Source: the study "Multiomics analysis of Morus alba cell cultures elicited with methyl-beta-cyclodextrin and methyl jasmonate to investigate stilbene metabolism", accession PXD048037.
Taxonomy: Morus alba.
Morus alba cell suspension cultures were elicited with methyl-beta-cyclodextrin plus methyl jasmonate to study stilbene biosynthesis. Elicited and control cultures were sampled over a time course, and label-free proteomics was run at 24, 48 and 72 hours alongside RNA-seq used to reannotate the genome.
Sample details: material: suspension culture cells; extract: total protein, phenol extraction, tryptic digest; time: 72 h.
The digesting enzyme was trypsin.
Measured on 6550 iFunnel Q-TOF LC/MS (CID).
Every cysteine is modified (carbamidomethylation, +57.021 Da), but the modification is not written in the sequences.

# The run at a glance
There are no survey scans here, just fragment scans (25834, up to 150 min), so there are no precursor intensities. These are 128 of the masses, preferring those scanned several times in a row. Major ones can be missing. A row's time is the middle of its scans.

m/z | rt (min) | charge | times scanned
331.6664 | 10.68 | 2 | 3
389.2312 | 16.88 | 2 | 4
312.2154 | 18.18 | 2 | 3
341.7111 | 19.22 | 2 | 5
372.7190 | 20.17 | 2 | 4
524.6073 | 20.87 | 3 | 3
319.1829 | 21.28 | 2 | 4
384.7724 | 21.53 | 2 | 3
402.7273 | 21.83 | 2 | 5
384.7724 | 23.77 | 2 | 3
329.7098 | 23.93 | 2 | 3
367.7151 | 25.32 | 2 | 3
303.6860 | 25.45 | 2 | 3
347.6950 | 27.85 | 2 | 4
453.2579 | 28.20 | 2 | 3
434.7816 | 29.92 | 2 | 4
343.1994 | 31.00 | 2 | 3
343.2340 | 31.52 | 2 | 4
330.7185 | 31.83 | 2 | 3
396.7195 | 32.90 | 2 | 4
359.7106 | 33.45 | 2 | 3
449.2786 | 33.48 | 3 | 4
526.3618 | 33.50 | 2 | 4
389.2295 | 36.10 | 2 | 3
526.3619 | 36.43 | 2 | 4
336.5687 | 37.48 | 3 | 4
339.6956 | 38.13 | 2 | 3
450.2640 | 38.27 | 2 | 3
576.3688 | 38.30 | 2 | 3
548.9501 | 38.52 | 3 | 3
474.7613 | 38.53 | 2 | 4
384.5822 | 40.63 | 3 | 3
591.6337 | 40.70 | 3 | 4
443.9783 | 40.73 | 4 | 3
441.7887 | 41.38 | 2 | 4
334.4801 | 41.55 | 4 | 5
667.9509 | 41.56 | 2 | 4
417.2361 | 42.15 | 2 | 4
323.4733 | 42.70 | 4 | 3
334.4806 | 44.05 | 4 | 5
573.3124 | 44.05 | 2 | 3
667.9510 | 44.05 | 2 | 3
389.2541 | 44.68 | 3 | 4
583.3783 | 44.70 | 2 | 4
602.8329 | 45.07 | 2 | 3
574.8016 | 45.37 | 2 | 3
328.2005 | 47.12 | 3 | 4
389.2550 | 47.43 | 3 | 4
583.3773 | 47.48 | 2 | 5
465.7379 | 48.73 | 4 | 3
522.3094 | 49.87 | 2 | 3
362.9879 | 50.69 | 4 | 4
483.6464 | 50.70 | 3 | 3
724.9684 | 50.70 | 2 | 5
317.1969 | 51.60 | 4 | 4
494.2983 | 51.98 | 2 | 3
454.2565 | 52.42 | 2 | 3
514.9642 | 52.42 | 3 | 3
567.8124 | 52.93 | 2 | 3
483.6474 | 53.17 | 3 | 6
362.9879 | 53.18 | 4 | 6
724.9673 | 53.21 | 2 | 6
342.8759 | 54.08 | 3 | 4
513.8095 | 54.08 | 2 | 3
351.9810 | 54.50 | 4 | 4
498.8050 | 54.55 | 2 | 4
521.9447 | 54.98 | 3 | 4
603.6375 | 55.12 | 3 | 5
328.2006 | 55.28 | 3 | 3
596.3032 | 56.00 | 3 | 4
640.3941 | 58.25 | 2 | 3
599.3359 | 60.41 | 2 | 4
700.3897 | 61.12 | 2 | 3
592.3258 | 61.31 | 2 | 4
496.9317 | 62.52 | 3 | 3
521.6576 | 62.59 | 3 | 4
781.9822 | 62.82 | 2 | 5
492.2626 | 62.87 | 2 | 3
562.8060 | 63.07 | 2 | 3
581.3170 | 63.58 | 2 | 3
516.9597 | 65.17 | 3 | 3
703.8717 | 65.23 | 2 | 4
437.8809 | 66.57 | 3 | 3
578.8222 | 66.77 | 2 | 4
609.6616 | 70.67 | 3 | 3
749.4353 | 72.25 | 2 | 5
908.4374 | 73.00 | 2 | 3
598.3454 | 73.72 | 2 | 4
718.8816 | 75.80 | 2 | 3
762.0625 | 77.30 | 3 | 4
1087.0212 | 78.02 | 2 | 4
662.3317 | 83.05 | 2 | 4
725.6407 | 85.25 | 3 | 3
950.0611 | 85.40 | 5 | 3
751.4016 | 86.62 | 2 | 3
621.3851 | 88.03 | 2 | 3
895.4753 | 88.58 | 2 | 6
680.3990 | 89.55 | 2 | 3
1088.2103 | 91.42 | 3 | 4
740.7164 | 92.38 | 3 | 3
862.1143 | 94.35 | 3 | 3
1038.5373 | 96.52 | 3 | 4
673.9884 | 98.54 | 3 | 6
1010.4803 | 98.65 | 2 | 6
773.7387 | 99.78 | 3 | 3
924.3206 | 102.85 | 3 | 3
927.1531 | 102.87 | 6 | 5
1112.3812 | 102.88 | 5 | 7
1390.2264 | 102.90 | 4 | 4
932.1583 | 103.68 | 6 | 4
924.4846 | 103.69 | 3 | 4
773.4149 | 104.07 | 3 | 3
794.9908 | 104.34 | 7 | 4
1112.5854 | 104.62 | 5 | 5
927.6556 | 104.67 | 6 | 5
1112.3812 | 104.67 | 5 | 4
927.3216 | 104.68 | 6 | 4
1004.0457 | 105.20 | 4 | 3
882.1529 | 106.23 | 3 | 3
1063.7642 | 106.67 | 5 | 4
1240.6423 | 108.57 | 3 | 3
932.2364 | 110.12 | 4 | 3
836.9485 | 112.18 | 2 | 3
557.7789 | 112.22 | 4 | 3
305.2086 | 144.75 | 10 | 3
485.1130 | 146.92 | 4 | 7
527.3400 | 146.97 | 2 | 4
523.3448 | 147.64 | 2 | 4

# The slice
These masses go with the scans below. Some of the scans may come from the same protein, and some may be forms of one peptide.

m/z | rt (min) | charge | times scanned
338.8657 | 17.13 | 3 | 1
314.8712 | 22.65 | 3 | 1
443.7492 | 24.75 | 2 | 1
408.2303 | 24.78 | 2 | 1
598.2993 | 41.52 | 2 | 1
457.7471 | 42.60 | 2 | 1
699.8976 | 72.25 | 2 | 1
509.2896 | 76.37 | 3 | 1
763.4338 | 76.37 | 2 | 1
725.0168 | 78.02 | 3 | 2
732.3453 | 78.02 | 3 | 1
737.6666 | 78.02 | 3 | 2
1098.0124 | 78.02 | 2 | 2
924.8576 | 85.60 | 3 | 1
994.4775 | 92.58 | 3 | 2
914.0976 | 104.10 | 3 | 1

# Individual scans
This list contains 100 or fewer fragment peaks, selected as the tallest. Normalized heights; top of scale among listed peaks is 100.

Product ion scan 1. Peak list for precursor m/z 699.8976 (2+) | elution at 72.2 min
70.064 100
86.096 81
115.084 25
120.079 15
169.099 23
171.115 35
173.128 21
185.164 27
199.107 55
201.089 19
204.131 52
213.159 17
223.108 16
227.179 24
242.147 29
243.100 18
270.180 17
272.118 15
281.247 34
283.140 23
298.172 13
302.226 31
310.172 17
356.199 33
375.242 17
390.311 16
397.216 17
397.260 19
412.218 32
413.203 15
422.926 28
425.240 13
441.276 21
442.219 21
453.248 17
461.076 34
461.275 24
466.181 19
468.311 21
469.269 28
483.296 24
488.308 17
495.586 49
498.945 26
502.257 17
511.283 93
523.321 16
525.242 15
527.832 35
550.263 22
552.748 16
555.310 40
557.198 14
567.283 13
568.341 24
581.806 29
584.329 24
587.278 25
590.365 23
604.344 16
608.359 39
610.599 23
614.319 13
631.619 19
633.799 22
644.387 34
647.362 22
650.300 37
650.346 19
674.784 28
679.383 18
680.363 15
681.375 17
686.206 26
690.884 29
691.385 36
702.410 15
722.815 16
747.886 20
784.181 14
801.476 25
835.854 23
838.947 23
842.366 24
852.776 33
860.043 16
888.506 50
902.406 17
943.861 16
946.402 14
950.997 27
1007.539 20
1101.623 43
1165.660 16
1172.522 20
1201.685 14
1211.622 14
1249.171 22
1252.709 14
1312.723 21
Ion assignments: 70.064 is immonium P; 86.096 is immonium L/I; 171.115 is a2; 199.107 is b2; 270.180 is a3; 298.172 is b3; 412.218 is b4; 488.308 is y4; 511.283 is b5; 679.383 is b7-H2O; 680.363 is b7-NH3; 690.884 is parent-H2O++; 691.385 is parent-NH3++; 702.410 is y6; 801.476 is y7; 888.506 is y8; 1007.539 is b10-NH3; 1101.623 is y10
Best candidate: PTVNVSVVDLTVR [99%]

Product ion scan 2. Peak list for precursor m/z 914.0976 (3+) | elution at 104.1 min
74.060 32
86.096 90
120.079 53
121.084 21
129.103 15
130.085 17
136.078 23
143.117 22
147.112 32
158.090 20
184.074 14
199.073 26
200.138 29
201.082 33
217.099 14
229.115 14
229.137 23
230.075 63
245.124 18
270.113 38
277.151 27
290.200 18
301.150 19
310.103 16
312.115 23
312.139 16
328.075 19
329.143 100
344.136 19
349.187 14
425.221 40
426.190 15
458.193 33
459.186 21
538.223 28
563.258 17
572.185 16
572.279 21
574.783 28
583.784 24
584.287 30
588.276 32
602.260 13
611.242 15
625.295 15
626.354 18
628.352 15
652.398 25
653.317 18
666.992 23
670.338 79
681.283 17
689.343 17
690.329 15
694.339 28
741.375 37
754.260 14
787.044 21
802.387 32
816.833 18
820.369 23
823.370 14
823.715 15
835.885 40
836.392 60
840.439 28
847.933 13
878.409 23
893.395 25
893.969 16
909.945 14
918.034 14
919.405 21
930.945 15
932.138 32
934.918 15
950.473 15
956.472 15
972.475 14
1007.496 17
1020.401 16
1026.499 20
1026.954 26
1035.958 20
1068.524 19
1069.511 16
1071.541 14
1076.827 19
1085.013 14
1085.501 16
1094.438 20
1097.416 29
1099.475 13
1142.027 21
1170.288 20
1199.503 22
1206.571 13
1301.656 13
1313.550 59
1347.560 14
Ion assignments: nothing assigned
Best candidate: no reliable match

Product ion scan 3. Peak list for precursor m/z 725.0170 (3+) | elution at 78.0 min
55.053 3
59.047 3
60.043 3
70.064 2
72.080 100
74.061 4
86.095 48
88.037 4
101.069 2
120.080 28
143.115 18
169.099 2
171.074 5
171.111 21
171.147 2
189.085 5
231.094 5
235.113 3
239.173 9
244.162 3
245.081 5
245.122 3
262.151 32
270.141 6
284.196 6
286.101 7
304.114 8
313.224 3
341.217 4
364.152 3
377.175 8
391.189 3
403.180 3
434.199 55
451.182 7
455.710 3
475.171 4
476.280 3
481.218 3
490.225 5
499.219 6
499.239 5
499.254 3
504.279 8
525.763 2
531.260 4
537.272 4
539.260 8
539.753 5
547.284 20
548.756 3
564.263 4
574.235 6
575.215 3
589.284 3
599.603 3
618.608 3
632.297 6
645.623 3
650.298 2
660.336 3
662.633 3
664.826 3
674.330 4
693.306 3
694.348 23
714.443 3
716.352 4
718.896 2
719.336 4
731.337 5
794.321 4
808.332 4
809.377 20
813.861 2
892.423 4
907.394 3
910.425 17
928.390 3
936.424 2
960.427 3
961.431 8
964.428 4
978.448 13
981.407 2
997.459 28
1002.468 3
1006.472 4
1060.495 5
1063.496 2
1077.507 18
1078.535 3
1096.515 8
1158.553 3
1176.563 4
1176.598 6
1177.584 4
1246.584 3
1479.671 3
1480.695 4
Ion assignments: 60.043 is immonium S; 72.080 is immonium V; 74.061 is immonium T; 86.095 is immonium L/I; 88.037 is immonium D; 120.080 is immonium F; 143.115 is a2; 171.074 is internal ST-H2O; 171.111 is b2; 189.085 is internal ST; 231.094 is internal TE; 245.122 is y2-NH3; 262.151 is y2; 284.196 is b3; 286.101 is internal STD-H2O; 304.114 is internal STD; 313.224 is a4; 341.217 is b4; 377.175 is y3; 403.180 is internal VSTD; 434.199 is y4; 451.182 is internal GYTE; 455.710 is y8++; 490.225 is y9-H2O++; 499.239 is y9++; 504.279 is b5; 539.753 is y10-H2O++; 547.284 is y5; 548.756 is y10++; 694.348 is y6; 716.352 is b7-H2O; 719.336 is parent-NH3+++; 809.377 is y7; 892.423 is y8-H2O; 910.425 is y8; 936.424 is y17-H2O++; 960.427 is b9-H2O; 978.448 is b9; 997.459 is y9; 1077.507 is b10; 1078.535 is y10-H2O; 1096.515 is y10; 1158.553 is b11-H2O; 1176.563 is b11; 1177.584 is y11-H2O; 1479.671 is b14
Best candidate: GILGYTEEDVVSTDFIGDSR [99%]

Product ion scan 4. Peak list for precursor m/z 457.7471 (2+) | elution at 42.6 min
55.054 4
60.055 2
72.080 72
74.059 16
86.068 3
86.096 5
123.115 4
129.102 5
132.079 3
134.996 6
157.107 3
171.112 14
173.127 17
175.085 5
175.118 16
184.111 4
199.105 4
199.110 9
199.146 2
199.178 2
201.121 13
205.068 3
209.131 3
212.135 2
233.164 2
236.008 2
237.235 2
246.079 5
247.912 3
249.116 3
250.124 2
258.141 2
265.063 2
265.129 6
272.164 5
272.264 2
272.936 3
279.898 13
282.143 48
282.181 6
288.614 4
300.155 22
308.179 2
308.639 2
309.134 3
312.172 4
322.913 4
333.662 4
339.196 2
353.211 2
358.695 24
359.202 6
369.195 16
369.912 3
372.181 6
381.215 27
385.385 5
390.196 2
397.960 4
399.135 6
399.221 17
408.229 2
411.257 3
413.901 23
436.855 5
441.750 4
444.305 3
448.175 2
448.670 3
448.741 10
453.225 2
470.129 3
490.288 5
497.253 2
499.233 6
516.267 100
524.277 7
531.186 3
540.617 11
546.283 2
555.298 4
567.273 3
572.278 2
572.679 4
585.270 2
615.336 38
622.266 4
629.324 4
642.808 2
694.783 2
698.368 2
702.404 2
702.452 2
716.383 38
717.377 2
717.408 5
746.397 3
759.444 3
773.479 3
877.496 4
Ion assignments: 72.080 is immonium V; 74.059 is immonium T; 157.107 is y1-H2O; 171.112 is a2; 173.127 is internal VT-CO; 175.118 is y1; 199.110 is b2; 201.121 is internal VT; 250.124 is y4-NH3++; 272.164 is a3; 282.143 is b3-H2O; 300.155 is b3; 312.172 is y2; 358.695 is y6++; 369.195 is y3; 381.215 is b4-H2O; 399.221 is b4; 408.229 is y7++; 448.741 is parent-H2O++; 499.233 is y4-NH3; 516.267 is y4; 546.283 is b5; 615.336 is y5; 698.368 is y6-H2O; 716.383 is y6
Best candidate: [+27.9949]-AVTVFGHR [85%]

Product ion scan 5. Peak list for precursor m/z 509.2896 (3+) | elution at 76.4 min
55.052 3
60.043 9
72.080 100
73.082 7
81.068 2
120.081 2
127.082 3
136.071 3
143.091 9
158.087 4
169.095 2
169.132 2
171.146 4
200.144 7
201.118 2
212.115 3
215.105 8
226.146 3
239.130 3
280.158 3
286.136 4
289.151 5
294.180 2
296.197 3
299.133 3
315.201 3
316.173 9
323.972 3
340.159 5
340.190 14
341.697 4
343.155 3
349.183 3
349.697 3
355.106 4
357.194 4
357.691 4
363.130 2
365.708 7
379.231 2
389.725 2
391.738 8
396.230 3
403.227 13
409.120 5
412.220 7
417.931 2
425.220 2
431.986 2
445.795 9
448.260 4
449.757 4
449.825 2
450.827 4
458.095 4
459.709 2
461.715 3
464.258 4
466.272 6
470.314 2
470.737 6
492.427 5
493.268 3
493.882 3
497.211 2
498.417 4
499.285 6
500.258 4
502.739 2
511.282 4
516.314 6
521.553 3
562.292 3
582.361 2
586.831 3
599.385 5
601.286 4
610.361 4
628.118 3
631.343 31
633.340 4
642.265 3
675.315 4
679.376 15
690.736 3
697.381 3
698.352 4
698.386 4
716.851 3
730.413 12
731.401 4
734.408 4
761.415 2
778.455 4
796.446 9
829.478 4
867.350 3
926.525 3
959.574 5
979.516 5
Ion assignments: 60.043 is immonium S; 72.080 is immonium V; 73.082 is immonium V isotope; 169.132 is a2; 316.173 is y5++; 357.194 is y6-NH3++; 365.708 is y6++; 379.231 is b4-H2O; 403.227 is y3; 412.220 is internal PTVN; 449.757 is y8-H2O++; 493.268 is b5-H2O; 499.285 is y4-NH3; 511.282 is b5; 516.314 is y4; 582.361 is a6; 610.361 is b6; 631.343 is y5; 679.376 is b7-H2O; 697.381 is b7; 730.413 is y6; 778.455 is b8-H2O; 796.446 is b8; 829.478 is y7
Best candidate: VPTVNVSVVDLT[+27.9949]VR [85%]

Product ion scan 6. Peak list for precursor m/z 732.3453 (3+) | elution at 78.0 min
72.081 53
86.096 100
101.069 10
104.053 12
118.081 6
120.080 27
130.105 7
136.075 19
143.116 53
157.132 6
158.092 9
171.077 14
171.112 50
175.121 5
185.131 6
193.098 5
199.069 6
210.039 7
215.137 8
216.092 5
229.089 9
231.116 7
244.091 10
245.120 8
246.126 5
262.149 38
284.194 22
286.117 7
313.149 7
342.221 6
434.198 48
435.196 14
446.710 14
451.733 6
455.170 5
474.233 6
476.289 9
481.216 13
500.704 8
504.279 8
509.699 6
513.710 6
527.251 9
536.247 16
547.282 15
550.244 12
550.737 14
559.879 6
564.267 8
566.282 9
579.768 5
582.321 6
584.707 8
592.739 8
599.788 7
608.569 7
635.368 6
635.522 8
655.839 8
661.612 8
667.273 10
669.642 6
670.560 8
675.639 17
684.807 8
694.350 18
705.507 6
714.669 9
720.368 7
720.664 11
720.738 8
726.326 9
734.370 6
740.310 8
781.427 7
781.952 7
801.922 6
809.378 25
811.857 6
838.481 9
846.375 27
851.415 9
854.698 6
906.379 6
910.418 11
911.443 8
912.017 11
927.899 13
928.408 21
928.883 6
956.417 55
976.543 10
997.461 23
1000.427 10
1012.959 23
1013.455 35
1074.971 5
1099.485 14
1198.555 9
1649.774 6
Relative to scan 3, this peptide measures about 21.98 Da heavier. Shared peaks include scan 3's b5, y2, y4, y5, y6, y7, y8 and y9. Shifted by that mass: scan 3's b9 to 1000.427, b10 to 1099.485, b11 to 1198.555.
Ion assignments: 72.081 is immonium V; 86.096 is immonium L/I; 120.080 is immonium F; 136.075 is immonium Y; 143.116 is a2; 158.092 is y1-NH3; 171.112 is b2; 175.121 is y1; 262.149 is y2; 284.194 is b3; 434.198 is y4; 446.710 is y8-H2O++; 476.289 is a5; 504.279 is b5; 547.282 is y5; 675.639 is y18+++; 694.350 is y6; 726.326 is parent-H2O+++; 734.370 is b7; 809.378 is y7; 846.375 is y15++; 910.418 is y8; 927.899 is y16++; 928.408 is y16++ isotope; 956.417 is y17++; 997.461 is y9; 1000.427 is b9; 1012.959 is y18++; 1013.455 is y18++ isotope; 1099.485 is b10; 1198.555 is b11
Best candidate: GILGYTEEDVVSTDFIGDSR with a sodium ion in place of a proton (+21.982 Da) (unlocalised) [90%]

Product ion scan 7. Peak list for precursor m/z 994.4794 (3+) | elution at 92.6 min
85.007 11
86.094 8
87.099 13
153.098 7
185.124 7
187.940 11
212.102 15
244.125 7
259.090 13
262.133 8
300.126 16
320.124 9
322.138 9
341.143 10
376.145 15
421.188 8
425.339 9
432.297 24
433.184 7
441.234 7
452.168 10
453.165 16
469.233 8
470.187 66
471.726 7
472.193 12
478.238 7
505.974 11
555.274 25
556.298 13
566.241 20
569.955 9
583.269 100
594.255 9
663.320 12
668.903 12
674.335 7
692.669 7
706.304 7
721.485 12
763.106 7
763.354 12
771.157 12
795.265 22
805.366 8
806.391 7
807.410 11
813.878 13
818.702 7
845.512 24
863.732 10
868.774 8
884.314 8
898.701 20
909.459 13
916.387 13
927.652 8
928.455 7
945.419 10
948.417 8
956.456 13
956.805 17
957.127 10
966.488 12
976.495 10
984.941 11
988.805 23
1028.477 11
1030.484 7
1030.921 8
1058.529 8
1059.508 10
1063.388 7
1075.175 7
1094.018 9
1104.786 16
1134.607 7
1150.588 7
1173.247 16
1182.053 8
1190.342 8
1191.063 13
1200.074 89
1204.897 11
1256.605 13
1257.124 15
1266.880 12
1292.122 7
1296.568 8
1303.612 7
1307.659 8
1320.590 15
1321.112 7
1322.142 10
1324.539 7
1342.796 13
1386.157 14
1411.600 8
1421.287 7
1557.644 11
Ion assignments: 86.094 is immonium L/I; 212.102 is b2; 244.125 is y2-H2O; 262.133 is y2; 341.143 is b3; 452.168 is b4-H2O; 453.165 is b4-NH3; 470.187 is b4; 555.274 is a5; 566.241 is b5-NH3; 583.269 is b5; 663.320 is y12++; 909.459 is y8; 956.456 is y18-H2O++; 988.805 is parent-NH3+++; 1191.063 is y22-H2O++; 1200.074 is y22++; 1256.605 is y23++; 1307.659 is y12-H2O; 1321.112 is y24++; 1557.644 is b14
Best candidate: NPEEIPWGETGAD[+14.0157]FVVESTGVFTDKDK [15%]; alternatively NPEEIPWGE[+14.0157]TGADFVVESTGVFTDKDK [10%]; alternatively NPEEIPWGETGADFVVE[+14.0157]STGVFTDKDK [5%]
The fragments leave the site open.

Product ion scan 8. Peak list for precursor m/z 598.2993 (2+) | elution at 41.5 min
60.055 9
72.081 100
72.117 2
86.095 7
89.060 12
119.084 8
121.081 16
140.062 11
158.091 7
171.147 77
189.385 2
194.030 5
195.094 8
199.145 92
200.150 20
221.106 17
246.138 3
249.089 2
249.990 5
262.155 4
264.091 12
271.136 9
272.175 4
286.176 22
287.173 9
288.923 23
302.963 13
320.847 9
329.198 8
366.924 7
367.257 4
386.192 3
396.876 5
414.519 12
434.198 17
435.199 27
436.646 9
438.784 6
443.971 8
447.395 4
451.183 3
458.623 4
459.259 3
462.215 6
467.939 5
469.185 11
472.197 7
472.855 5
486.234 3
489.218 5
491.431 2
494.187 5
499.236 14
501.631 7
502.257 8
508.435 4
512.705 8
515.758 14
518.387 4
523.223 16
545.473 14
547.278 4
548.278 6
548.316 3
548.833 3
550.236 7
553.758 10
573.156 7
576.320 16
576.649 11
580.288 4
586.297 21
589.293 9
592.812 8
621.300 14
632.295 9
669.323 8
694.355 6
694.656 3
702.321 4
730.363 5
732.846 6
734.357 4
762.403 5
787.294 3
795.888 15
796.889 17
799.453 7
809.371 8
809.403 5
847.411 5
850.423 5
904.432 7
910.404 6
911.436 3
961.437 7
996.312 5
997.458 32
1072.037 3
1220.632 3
Ion assignments: 72.081 is immonium V; 86.095 is immonium L/I; 158.091 is y1-NH3; 171.147 is a2; 199.145 is b2; 200.150 is b2 isotope; 262.155 is y2; 286.176 is b3; 434.198 is y4; 451.183 is internal STDF; 499.236 is y9++; 502.257 is b5; 547.278 is y5; 589.293 is parent-H2O++; 694.355 is y6; 762.403 is b7; 809.371 is y7; 997.458 is y9
Best candidate: VVSTDFIGDSR [50%]; alternatively VVSTDFLGDSR [50%]
Leucine and isoleucine cannot be told apart here.

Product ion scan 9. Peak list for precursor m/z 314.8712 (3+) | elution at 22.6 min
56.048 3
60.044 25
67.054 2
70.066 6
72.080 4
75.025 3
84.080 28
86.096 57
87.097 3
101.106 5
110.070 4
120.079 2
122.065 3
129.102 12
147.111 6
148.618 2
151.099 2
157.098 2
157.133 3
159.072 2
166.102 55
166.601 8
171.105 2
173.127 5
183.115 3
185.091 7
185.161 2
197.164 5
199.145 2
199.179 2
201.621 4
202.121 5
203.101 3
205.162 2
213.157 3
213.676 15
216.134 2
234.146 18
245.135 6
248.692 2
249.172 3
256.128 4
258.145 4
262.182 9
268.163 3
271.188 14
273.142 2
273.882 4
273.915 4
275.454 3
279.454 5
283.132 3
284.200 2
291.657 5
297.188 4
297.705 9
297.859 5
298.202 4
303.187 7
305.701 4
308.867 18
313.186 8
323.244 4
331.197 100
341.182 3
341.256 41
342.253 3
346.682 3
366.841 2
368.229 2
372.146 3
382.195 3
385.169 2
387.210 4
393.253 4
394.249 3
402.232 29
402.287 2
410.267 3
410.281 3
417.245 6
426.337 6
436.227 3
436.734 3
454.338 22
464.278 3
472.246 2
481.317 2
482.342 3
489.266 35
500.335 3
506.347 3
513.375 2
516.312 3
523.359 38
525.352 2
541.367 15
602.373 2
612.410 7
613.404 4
Ion assignments: 60.044 is immonium S; 70.066 is immonium P; 72.080 is immonium V; 84.080 is immonium K-NH3; 86.096 is immonium L/I; 101.106 is a1; 129.102 is y1-H2O; 147.111 is y1; 157.098 is y3-H2O++; 166.102 is y3++; 185.091 is internal PS; 201.621 is y4++; 216.134 is y2-H2O; 234.146 is y2; 245.135 is y5++; 256.128 is internal SAP; 262.182 is b5-H2O++; 271.188 is b5++; 297.705 is b6-H2O++; 308.867 is parent-H2O+++; 313.186 is y3-H2O; 323.244 is b3-H2O; 331.197 is y3; 341.256 is b3; 402.232 is y4; 454.338 is b4; 472.246 is y5-NH3; 489.266 is y5; 513.375 is a5; 523.359 is b5-H2O; 541.367 is b5; 612.410 is b6
Best candidate: KVIISAPSK [99%]

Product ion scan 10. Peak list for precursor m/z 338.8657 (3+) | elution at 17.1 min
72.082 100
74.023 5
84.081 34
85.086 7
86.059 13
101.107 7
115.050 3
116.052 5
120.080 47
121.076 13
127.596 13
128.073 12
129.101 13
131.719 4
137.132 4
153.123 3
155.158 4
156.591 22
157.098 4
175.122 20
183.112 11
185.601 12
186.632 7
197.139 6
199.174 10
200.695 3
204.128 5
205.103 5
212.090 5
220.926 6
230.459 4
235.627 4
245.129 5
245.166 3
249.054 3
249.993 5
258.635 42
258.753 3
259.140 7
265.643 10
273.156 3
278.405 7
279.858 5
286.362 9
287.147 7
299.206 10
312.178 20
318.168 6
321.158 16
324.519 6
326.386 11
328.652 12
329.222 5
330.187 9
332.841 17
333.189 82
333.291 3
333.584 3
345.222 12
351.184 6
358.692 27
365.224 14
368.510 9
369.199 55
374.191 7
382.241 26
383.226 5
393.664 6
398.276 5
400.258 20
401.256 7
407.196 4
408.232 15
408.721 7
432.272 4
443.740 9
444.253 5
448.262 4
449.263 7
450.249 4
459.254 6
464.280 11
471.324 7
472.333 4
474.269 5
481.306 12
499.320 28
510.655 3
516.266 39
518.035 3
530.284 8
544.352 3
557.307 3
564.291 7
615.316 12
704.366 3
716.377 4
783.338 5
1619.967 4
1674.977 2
Relative to scan 4, this peptide measures about 100.10 Da heavier. Recurring here: scan 4's y1, y2, y3, y4, y6, y6++ and y7++. Moved by the same mass: scan 4's b2 to 299.206 (b3 here), b3 to 400.258 (b4 here), b4 to 499.320 (b5 here).
Ion assignments: 72.082 is immonium V; 84.081 is immonium K-NH3; 101.107 is a1; 120.080 is immonium F; 156.591 is y2++; 175.122 is y1; 183.112 is b2-NH3; 258.635 is y4++; 299.206 is b3; 312.178 is y2; 333.189 is parent-NH3+++; 351.184 is y3-H2O; 358.692 is y6++; 369.199 is y3; 382.241 is b4-H2O; 383.226 is b4-NH3; 400.258 is b4; 408.232 is y7++; 443.740 is y8++; 471.324 is a5; 481.306 is b5-H2O; 499.320 is b5; 516.266 is y4; 716.377 is y6
Best candidate: KAVTVFGHR [99%]

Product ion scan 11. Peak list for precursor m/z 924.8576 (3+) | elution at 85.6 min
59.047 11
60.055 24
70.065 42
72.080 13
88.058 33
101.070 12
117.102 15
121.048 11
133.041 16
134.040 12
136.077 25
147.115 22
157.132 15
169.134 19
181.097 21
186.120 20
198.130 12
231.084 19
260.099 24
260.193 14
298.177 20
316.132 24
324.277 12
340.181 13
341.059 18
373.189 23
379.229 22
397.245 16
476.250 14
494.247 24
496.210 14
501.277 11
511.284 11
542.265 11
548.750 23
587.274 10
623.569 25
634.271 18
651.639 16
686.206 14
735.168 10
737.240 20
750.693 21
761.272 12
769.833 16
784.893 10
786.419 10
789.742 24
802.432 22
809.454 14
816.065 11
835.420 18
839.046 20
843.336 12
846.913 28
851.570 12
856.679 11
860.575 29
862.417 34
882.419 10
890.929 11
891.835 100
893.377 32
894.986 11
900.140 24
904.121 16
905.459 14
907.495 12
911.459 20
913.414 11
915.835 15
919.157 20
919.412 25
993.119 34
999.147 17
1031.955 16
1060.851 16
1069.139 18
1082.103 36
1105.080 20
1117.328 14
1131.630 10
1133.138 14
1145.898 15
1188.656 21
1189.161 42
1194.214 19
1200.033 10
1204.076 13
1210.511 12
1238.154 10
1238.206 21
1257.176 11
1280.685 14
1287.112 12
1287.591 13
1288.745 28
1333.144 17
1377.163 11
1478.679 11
Ion assignments: 70.065 is immonium P; 72.080 is immonium V; 101.070 is immonium Q; 136.077 is immonium Y; 147.115 is y1; 169.134 is a2; 186.120 is y3-H2O++; 260.193 is y2; 298.177 is b3; 379.229 is b4-H2O; 397.245 is b4; 511.284 is b5; 835.420 is y7-H2O; 891.835 is y24+++; 1082.103 is y19++; 1131.630 is y20++; 1188.656 is y21++; 1189.161 is y21++ isotope; 1238.206 is y22++; 1257.176 is b23++
Best candidate: VPTVNVSVVDLTVRIQKAATYEEIK [90%]

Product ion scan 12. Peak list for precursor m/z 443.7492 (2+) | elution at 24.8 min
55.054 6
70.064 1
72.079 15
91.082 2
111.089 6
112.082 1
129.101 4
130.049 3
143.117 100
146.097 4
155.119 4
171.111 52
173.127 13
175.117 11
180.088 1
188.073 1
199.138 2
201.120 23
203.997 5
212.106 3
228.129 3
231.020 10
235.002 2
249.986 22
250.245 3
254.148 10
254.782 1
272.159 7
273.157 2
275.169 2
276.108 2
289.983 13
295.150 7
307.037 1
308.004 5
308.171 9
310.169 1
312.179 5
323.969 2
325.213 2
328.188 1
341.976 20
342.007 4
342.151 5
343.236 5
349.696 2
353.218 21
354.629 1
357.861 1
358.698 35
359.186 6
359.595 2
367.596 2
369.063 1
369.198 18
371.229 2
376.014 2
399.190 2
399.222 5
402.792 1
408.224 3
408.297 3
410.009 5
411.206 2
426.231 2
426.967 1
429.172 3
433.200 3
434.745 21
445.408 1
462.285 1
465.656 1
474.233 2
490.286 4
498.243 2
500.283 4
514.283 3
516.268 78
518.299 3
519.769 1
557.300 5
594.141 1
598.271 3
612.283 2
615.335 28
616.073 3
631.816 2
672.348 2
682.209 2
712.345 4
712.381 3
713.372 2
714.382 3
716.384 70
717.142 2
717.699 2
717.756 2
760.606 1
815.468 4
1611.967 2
Relative to scan 4, the neutral mass is about 28.00 Da lighter. Recurring here: scan 4's y1, y2, y3, y4, y5, y6, y6++ and y7++. Moved by the same mass: scan 4's b2 to 171.111, b3 to 272.159, b4 to 371.229, b5 to 518.299.
Ion assignments: 72.079 is immonium V; 143.117 is a2; 171.111 is b2; 175.117 is y1; 254.148 is b3-H2O; 272.159 is b3; 295.150 is y2-NH3; 308.171 is y5++; 312.179 is y2; 343.236 is a4; 349.696 is y6-H2O++; 353.218 is b4-H2O; 358.698 is y6++; 369.198 is y3; 371.229 is b4; 399.222 is y7-H2O++; 408.224 is y7++; 434.745 is parent-H2O++; 500.283 is b5-H2O; 516.268 is y4; 518.299 is b5; 557.300 is b6-H2O; 615.335 is y5; 712.381 is b7; 716.384 is y6; 815.468 is y7
Best candidate: AVTVFGHR [99%]

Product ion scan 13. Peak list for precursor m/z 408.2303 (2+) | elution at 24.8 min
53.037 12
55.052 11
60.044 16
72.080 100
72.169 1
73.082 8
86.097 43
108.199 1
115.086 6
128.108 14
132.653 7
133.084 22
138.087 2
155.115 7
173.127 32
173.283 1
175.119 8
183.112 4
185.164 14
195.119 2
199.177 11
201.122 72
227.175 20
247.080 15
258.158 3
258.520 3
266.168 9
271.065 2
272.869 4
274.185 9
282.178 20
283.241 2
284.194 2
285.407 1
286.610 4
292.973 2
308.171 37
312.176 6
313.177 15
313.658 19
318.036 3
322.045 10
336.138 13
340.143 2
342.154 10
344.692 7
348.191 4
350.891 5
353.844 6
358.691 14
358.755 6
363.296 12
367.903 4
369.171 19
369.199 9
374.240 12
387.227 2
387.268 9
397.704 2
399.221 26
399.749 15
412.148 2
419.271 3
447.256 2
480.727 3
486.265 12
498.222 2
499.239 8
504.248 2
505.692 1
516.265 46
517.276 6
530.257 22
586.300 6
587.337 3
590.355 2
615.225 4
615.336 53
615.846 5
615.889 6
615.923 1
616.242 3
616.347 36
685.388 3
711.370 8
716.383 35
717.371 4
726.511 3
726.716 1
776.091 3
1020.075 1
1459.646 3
Compared with scan 12, this peptide measures about 71.04 Da lighter. Recurring here: that scan's y1, y2, y3, y4, y5, y5++, y6 and y6++. Shifted by that mass: scan 12's b3 to 201.122 (b2 here), b5 to 447.256 (b4 here).
Ion assignments: 72.080 is immonium V; 73.082 is immonium V isotope; 173.127 is a2; 175.119 is y1; 183.112 is b2-H2O; 201.122 is b2; 282.178 is b3-H2O; 308.171 is y5++; 312.176 is y2; 342.154 is internal FGH; 348.191 is internal TVF; 358.691 is y6++; 369.199 is y3; 399.221 is parent-H2O++; 447.256 is b4; 486.265 is b5-H2O; 499.239 is y4-NH3; 516.265 is y4; 615.336 is y5; 716.383 is y6
Best candidate: VTVFGHR [99%]

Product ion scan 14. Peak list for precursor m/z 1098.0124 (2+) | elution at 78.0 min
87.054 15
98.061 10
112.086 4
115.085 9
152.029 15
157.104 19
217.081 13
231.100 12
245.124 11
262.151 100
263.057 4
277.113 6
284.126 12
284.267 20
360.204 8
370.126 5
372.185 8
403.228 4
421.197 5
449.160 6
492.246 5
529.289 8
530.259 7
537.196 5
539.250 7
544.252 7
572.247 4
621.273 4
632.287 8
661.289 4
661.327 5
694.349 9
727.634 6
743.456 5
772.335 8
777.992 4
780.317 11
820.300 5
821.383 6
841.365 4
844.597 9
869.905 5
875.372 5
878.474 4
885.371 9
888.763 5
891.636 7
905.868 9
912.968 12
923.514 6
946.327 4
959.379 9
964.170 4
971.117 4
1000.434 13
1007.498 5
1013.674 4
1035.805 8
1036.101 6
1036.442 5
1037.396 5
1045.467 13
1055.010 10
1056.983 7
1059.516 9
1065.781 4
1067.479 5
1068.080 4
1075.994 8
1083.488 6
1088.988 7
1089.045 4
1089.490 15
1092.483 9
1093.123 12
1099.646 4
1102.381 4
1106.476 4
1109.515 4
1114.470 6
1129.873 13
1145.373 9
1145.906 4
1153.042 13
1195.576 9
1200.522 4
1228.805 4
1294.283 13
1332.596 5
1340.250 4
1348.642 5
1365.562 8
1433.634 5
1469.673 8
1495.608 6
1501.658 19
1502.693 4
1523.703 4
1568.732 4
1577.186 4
Ion assignments: nothing assigned
Best candidate: none found

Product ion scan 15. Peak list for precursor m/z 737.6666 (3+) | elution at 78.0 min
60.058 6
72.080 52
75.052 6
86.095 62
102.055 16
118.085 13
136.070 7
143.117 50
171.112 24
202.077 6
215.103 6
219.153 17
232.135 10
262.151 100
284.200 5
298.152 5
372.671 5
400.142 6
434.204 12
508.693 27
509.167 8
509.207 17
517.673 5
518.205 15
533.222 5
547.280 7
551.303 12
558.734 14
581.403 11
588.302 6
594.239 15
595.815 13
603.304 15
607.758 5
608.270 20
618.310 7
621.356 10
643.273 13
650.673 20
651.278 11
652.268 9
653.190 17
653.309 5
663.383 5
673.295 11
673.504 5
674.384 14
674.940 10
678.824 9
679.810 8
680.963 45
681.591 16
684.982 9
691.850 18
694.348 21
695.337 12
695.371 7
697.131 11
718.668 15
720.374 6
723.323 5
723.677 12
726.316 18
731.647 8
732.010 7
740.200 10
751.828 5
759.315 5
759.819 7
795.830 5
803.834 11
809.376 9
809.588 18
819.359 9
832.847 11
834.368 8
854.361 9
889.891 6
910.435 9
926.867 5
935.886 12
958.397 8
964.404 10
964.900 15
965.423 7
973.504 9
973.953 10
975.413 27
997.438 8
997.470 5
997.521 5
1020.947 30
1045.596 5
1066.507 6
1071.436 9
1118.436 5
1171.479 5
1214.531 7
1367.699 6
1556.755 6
Compared with scan 3, this peptide measures about 37.95 Da heavier. Recurring here: scan 3's b3, y2, y4, y5, y6, y7, y8 and y9. Shifted by that mass: that scan's b11 to 1214.531.
Ion assignments: 72.080 is immonium V; 86.095 is immonium L/I; 102.055 is immonium E; 143.117 is a2; 171.112 is b2; 262.151 is y2; 284.200 is b3; 434.204 is y4; 547.280 is y5; 643.273 is y17+++; 680.963 is y18+++; 694.348 is y6; 731.647 is parent-H2O+++; 803.834 is y14++; 809.376 is y7; 854.361 is y15++; 910.435 is y8; 926.867 is y16-H2O++; 935.886 is y16++; 964.404 is y17++; 964.900 is y17++ isotope; 997.470 is y9; 1020.947 is y18++; 1214.531 is b11
Best candidate: GILGYTEEDVVSTDFIGDSR + a calcium ion in place of two protons (+37.947 Da) (site open) [90%]

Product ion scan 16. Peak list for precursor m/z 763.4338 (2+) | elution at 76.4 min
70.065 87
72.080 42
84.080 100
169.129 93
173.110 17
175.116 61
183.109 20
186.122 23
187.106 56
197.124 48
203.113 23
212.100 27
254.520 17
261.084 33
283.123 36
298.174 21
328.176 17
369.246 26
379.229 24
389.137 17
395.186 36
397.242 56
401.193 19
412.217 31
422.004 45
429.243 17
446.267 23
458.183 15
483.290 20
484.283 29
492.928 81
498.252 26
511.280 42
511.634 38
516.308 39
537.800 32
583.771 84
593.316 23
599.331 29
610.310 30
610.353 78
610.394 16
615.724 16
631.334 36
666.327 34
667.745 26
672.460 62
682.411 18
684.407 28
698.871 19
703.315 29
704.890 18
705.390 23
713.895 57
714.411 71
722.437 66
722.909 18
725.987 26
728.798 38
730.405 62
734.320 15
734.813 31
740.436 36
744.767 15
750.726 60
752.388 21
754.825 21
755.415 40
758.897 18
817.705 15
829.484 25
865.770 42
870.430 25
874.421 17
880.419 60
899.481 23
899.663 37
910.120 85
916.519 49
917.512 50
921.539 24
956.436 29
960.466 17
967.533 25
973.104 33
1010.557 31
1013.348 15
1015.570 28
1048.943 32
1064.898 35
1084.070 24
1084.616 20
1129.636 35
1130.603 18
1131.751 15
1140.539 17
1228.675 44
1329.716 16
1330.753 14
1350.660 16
Same neutral mass as scan 5, at another charge and at about the same time. Recurring here: that scan's b5, b6, y4, y5, y6 and y7.
Ion assignments: 70.065 is immonium P; 72.080 is immonium V; 169.129 is a2; 175.116 is y1; 197.124 is b2; 298.174 is b3; 369.246 is a4; 379.229 is b4-H2O; 397.242 is b4; 412.217 is internal PTVN; 483.290 is a5; 511.280 is b5; 516.308 is y4; 593.316 is b6-NH3; 610.353 is b6; 631.334 is y5; 704.890 is y13-H2O++; 705.390 is y13-NH3++; 713.895 is y13++; 730.405 is y6; 829.484 is y7; 899.481 is y8-NH3; 916.519 is y8; 1010.557 is b10; 1015.570 is y9; 1129.636 is y10; 1228.675 is y11; 1329.716 is y12
Best candidate: VPTVNVSVVDLT[+27.9949]VR [85%]

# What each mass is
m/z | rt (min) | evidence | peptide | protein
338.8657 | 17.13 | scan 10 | KAVTVFGHR | Glyceraldehyde-3-phosphate dehydrogenase (W9RTC6)
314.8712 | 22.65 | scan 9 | KVIISAPSK | Glyceraldehyde-3-phosphate dehydrogenase (W9RTC6)
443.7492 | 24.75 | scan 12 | AVTVFGHR | Glyceraldehyde-3-phosphate dehydrogenase (W9RTC6)
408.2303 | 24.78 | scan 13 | VTVFGHR | Glyceraldehyde-3-phosphate dehydrogenase (W9RTC6)
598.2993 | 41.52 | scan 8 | VVSTDFIGDSR (I or L uncertain) | a variant or close relative of Glyceraldehyde-3-phosphate dehydrogenase (W9RTC6)
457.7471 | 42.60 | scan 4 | [+27.9949]-AVTVFGHR | Glyceraldehyde-3-phosphate dehydrogenase (W9RTC6)
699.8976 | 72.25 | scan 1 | PTVNVSVVDLTVR | a variant or close relative of Glyceraldehyde-3-phosphate dehydrogenase (W9RTC6)
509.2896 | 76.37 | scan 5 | VPTVNVSVVDLT[+27.9949]VR | a variant or close relative of Glyceraldehyde-3-phosphate dehydrogenase (W9RTC6)
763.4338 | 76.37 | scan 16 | VPTVNVSVVDLT[+27.9949]VR | a variant or close relative of Glyceraldehyde-3-phosphate dehydrogenase (W9RTC6)
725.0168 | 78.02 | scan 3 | GILGYTEEDVVSTDFIGDSR | a variant or close relative of Glyceraldehyde-3-phosphate dehydrogenase (W9RTC6)
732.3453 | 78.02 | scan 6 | GILGYTEEDVVSTDFIGDSR with a sodium ion in place of a proton (+21.982 Da) (unlocalised) | a variant or close relative of Glyceraldehyde-3-phosphate dehydrogenase (W9RTC6)
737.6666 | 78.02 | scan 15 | GILGYTEEDVVSTDFIGDSR and a calcium ion in place of two protons (+37.947 Da), position not fixed by the fragments | a variant or close relative of Glyceraldehyde-3-phosphate dehydrogenase (W9RTC6)
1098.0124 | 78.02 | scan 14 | no label | -
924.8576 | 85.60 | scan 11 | VPTVNVSVVDLTVRIQKAATYEEIK | a variant or close relative of Glyceraldehyde-3-phosphate dehydrogenase (W9RTC6)
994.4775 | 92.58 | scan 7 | NPEEIPWGETGAD[+14.0157]FVVESTGVFTDKDK (only a guess) | Glyceraldehyde-3-phosphate dehydrogenase (W9RTC6), if the peptide is right
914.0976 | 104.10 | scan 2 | no label | -

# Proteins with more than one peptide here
- Scans 1, 3, 4, 5, 6, 8, 9, 10, 11, 12, 13, 15 and 16: 9 peptides of Glyceraldehyde-3-phosphate dehydrogenase (L484_006727, W9RTC6, Morus notabilis) or of its close relatives. Scan 7 may belong here too.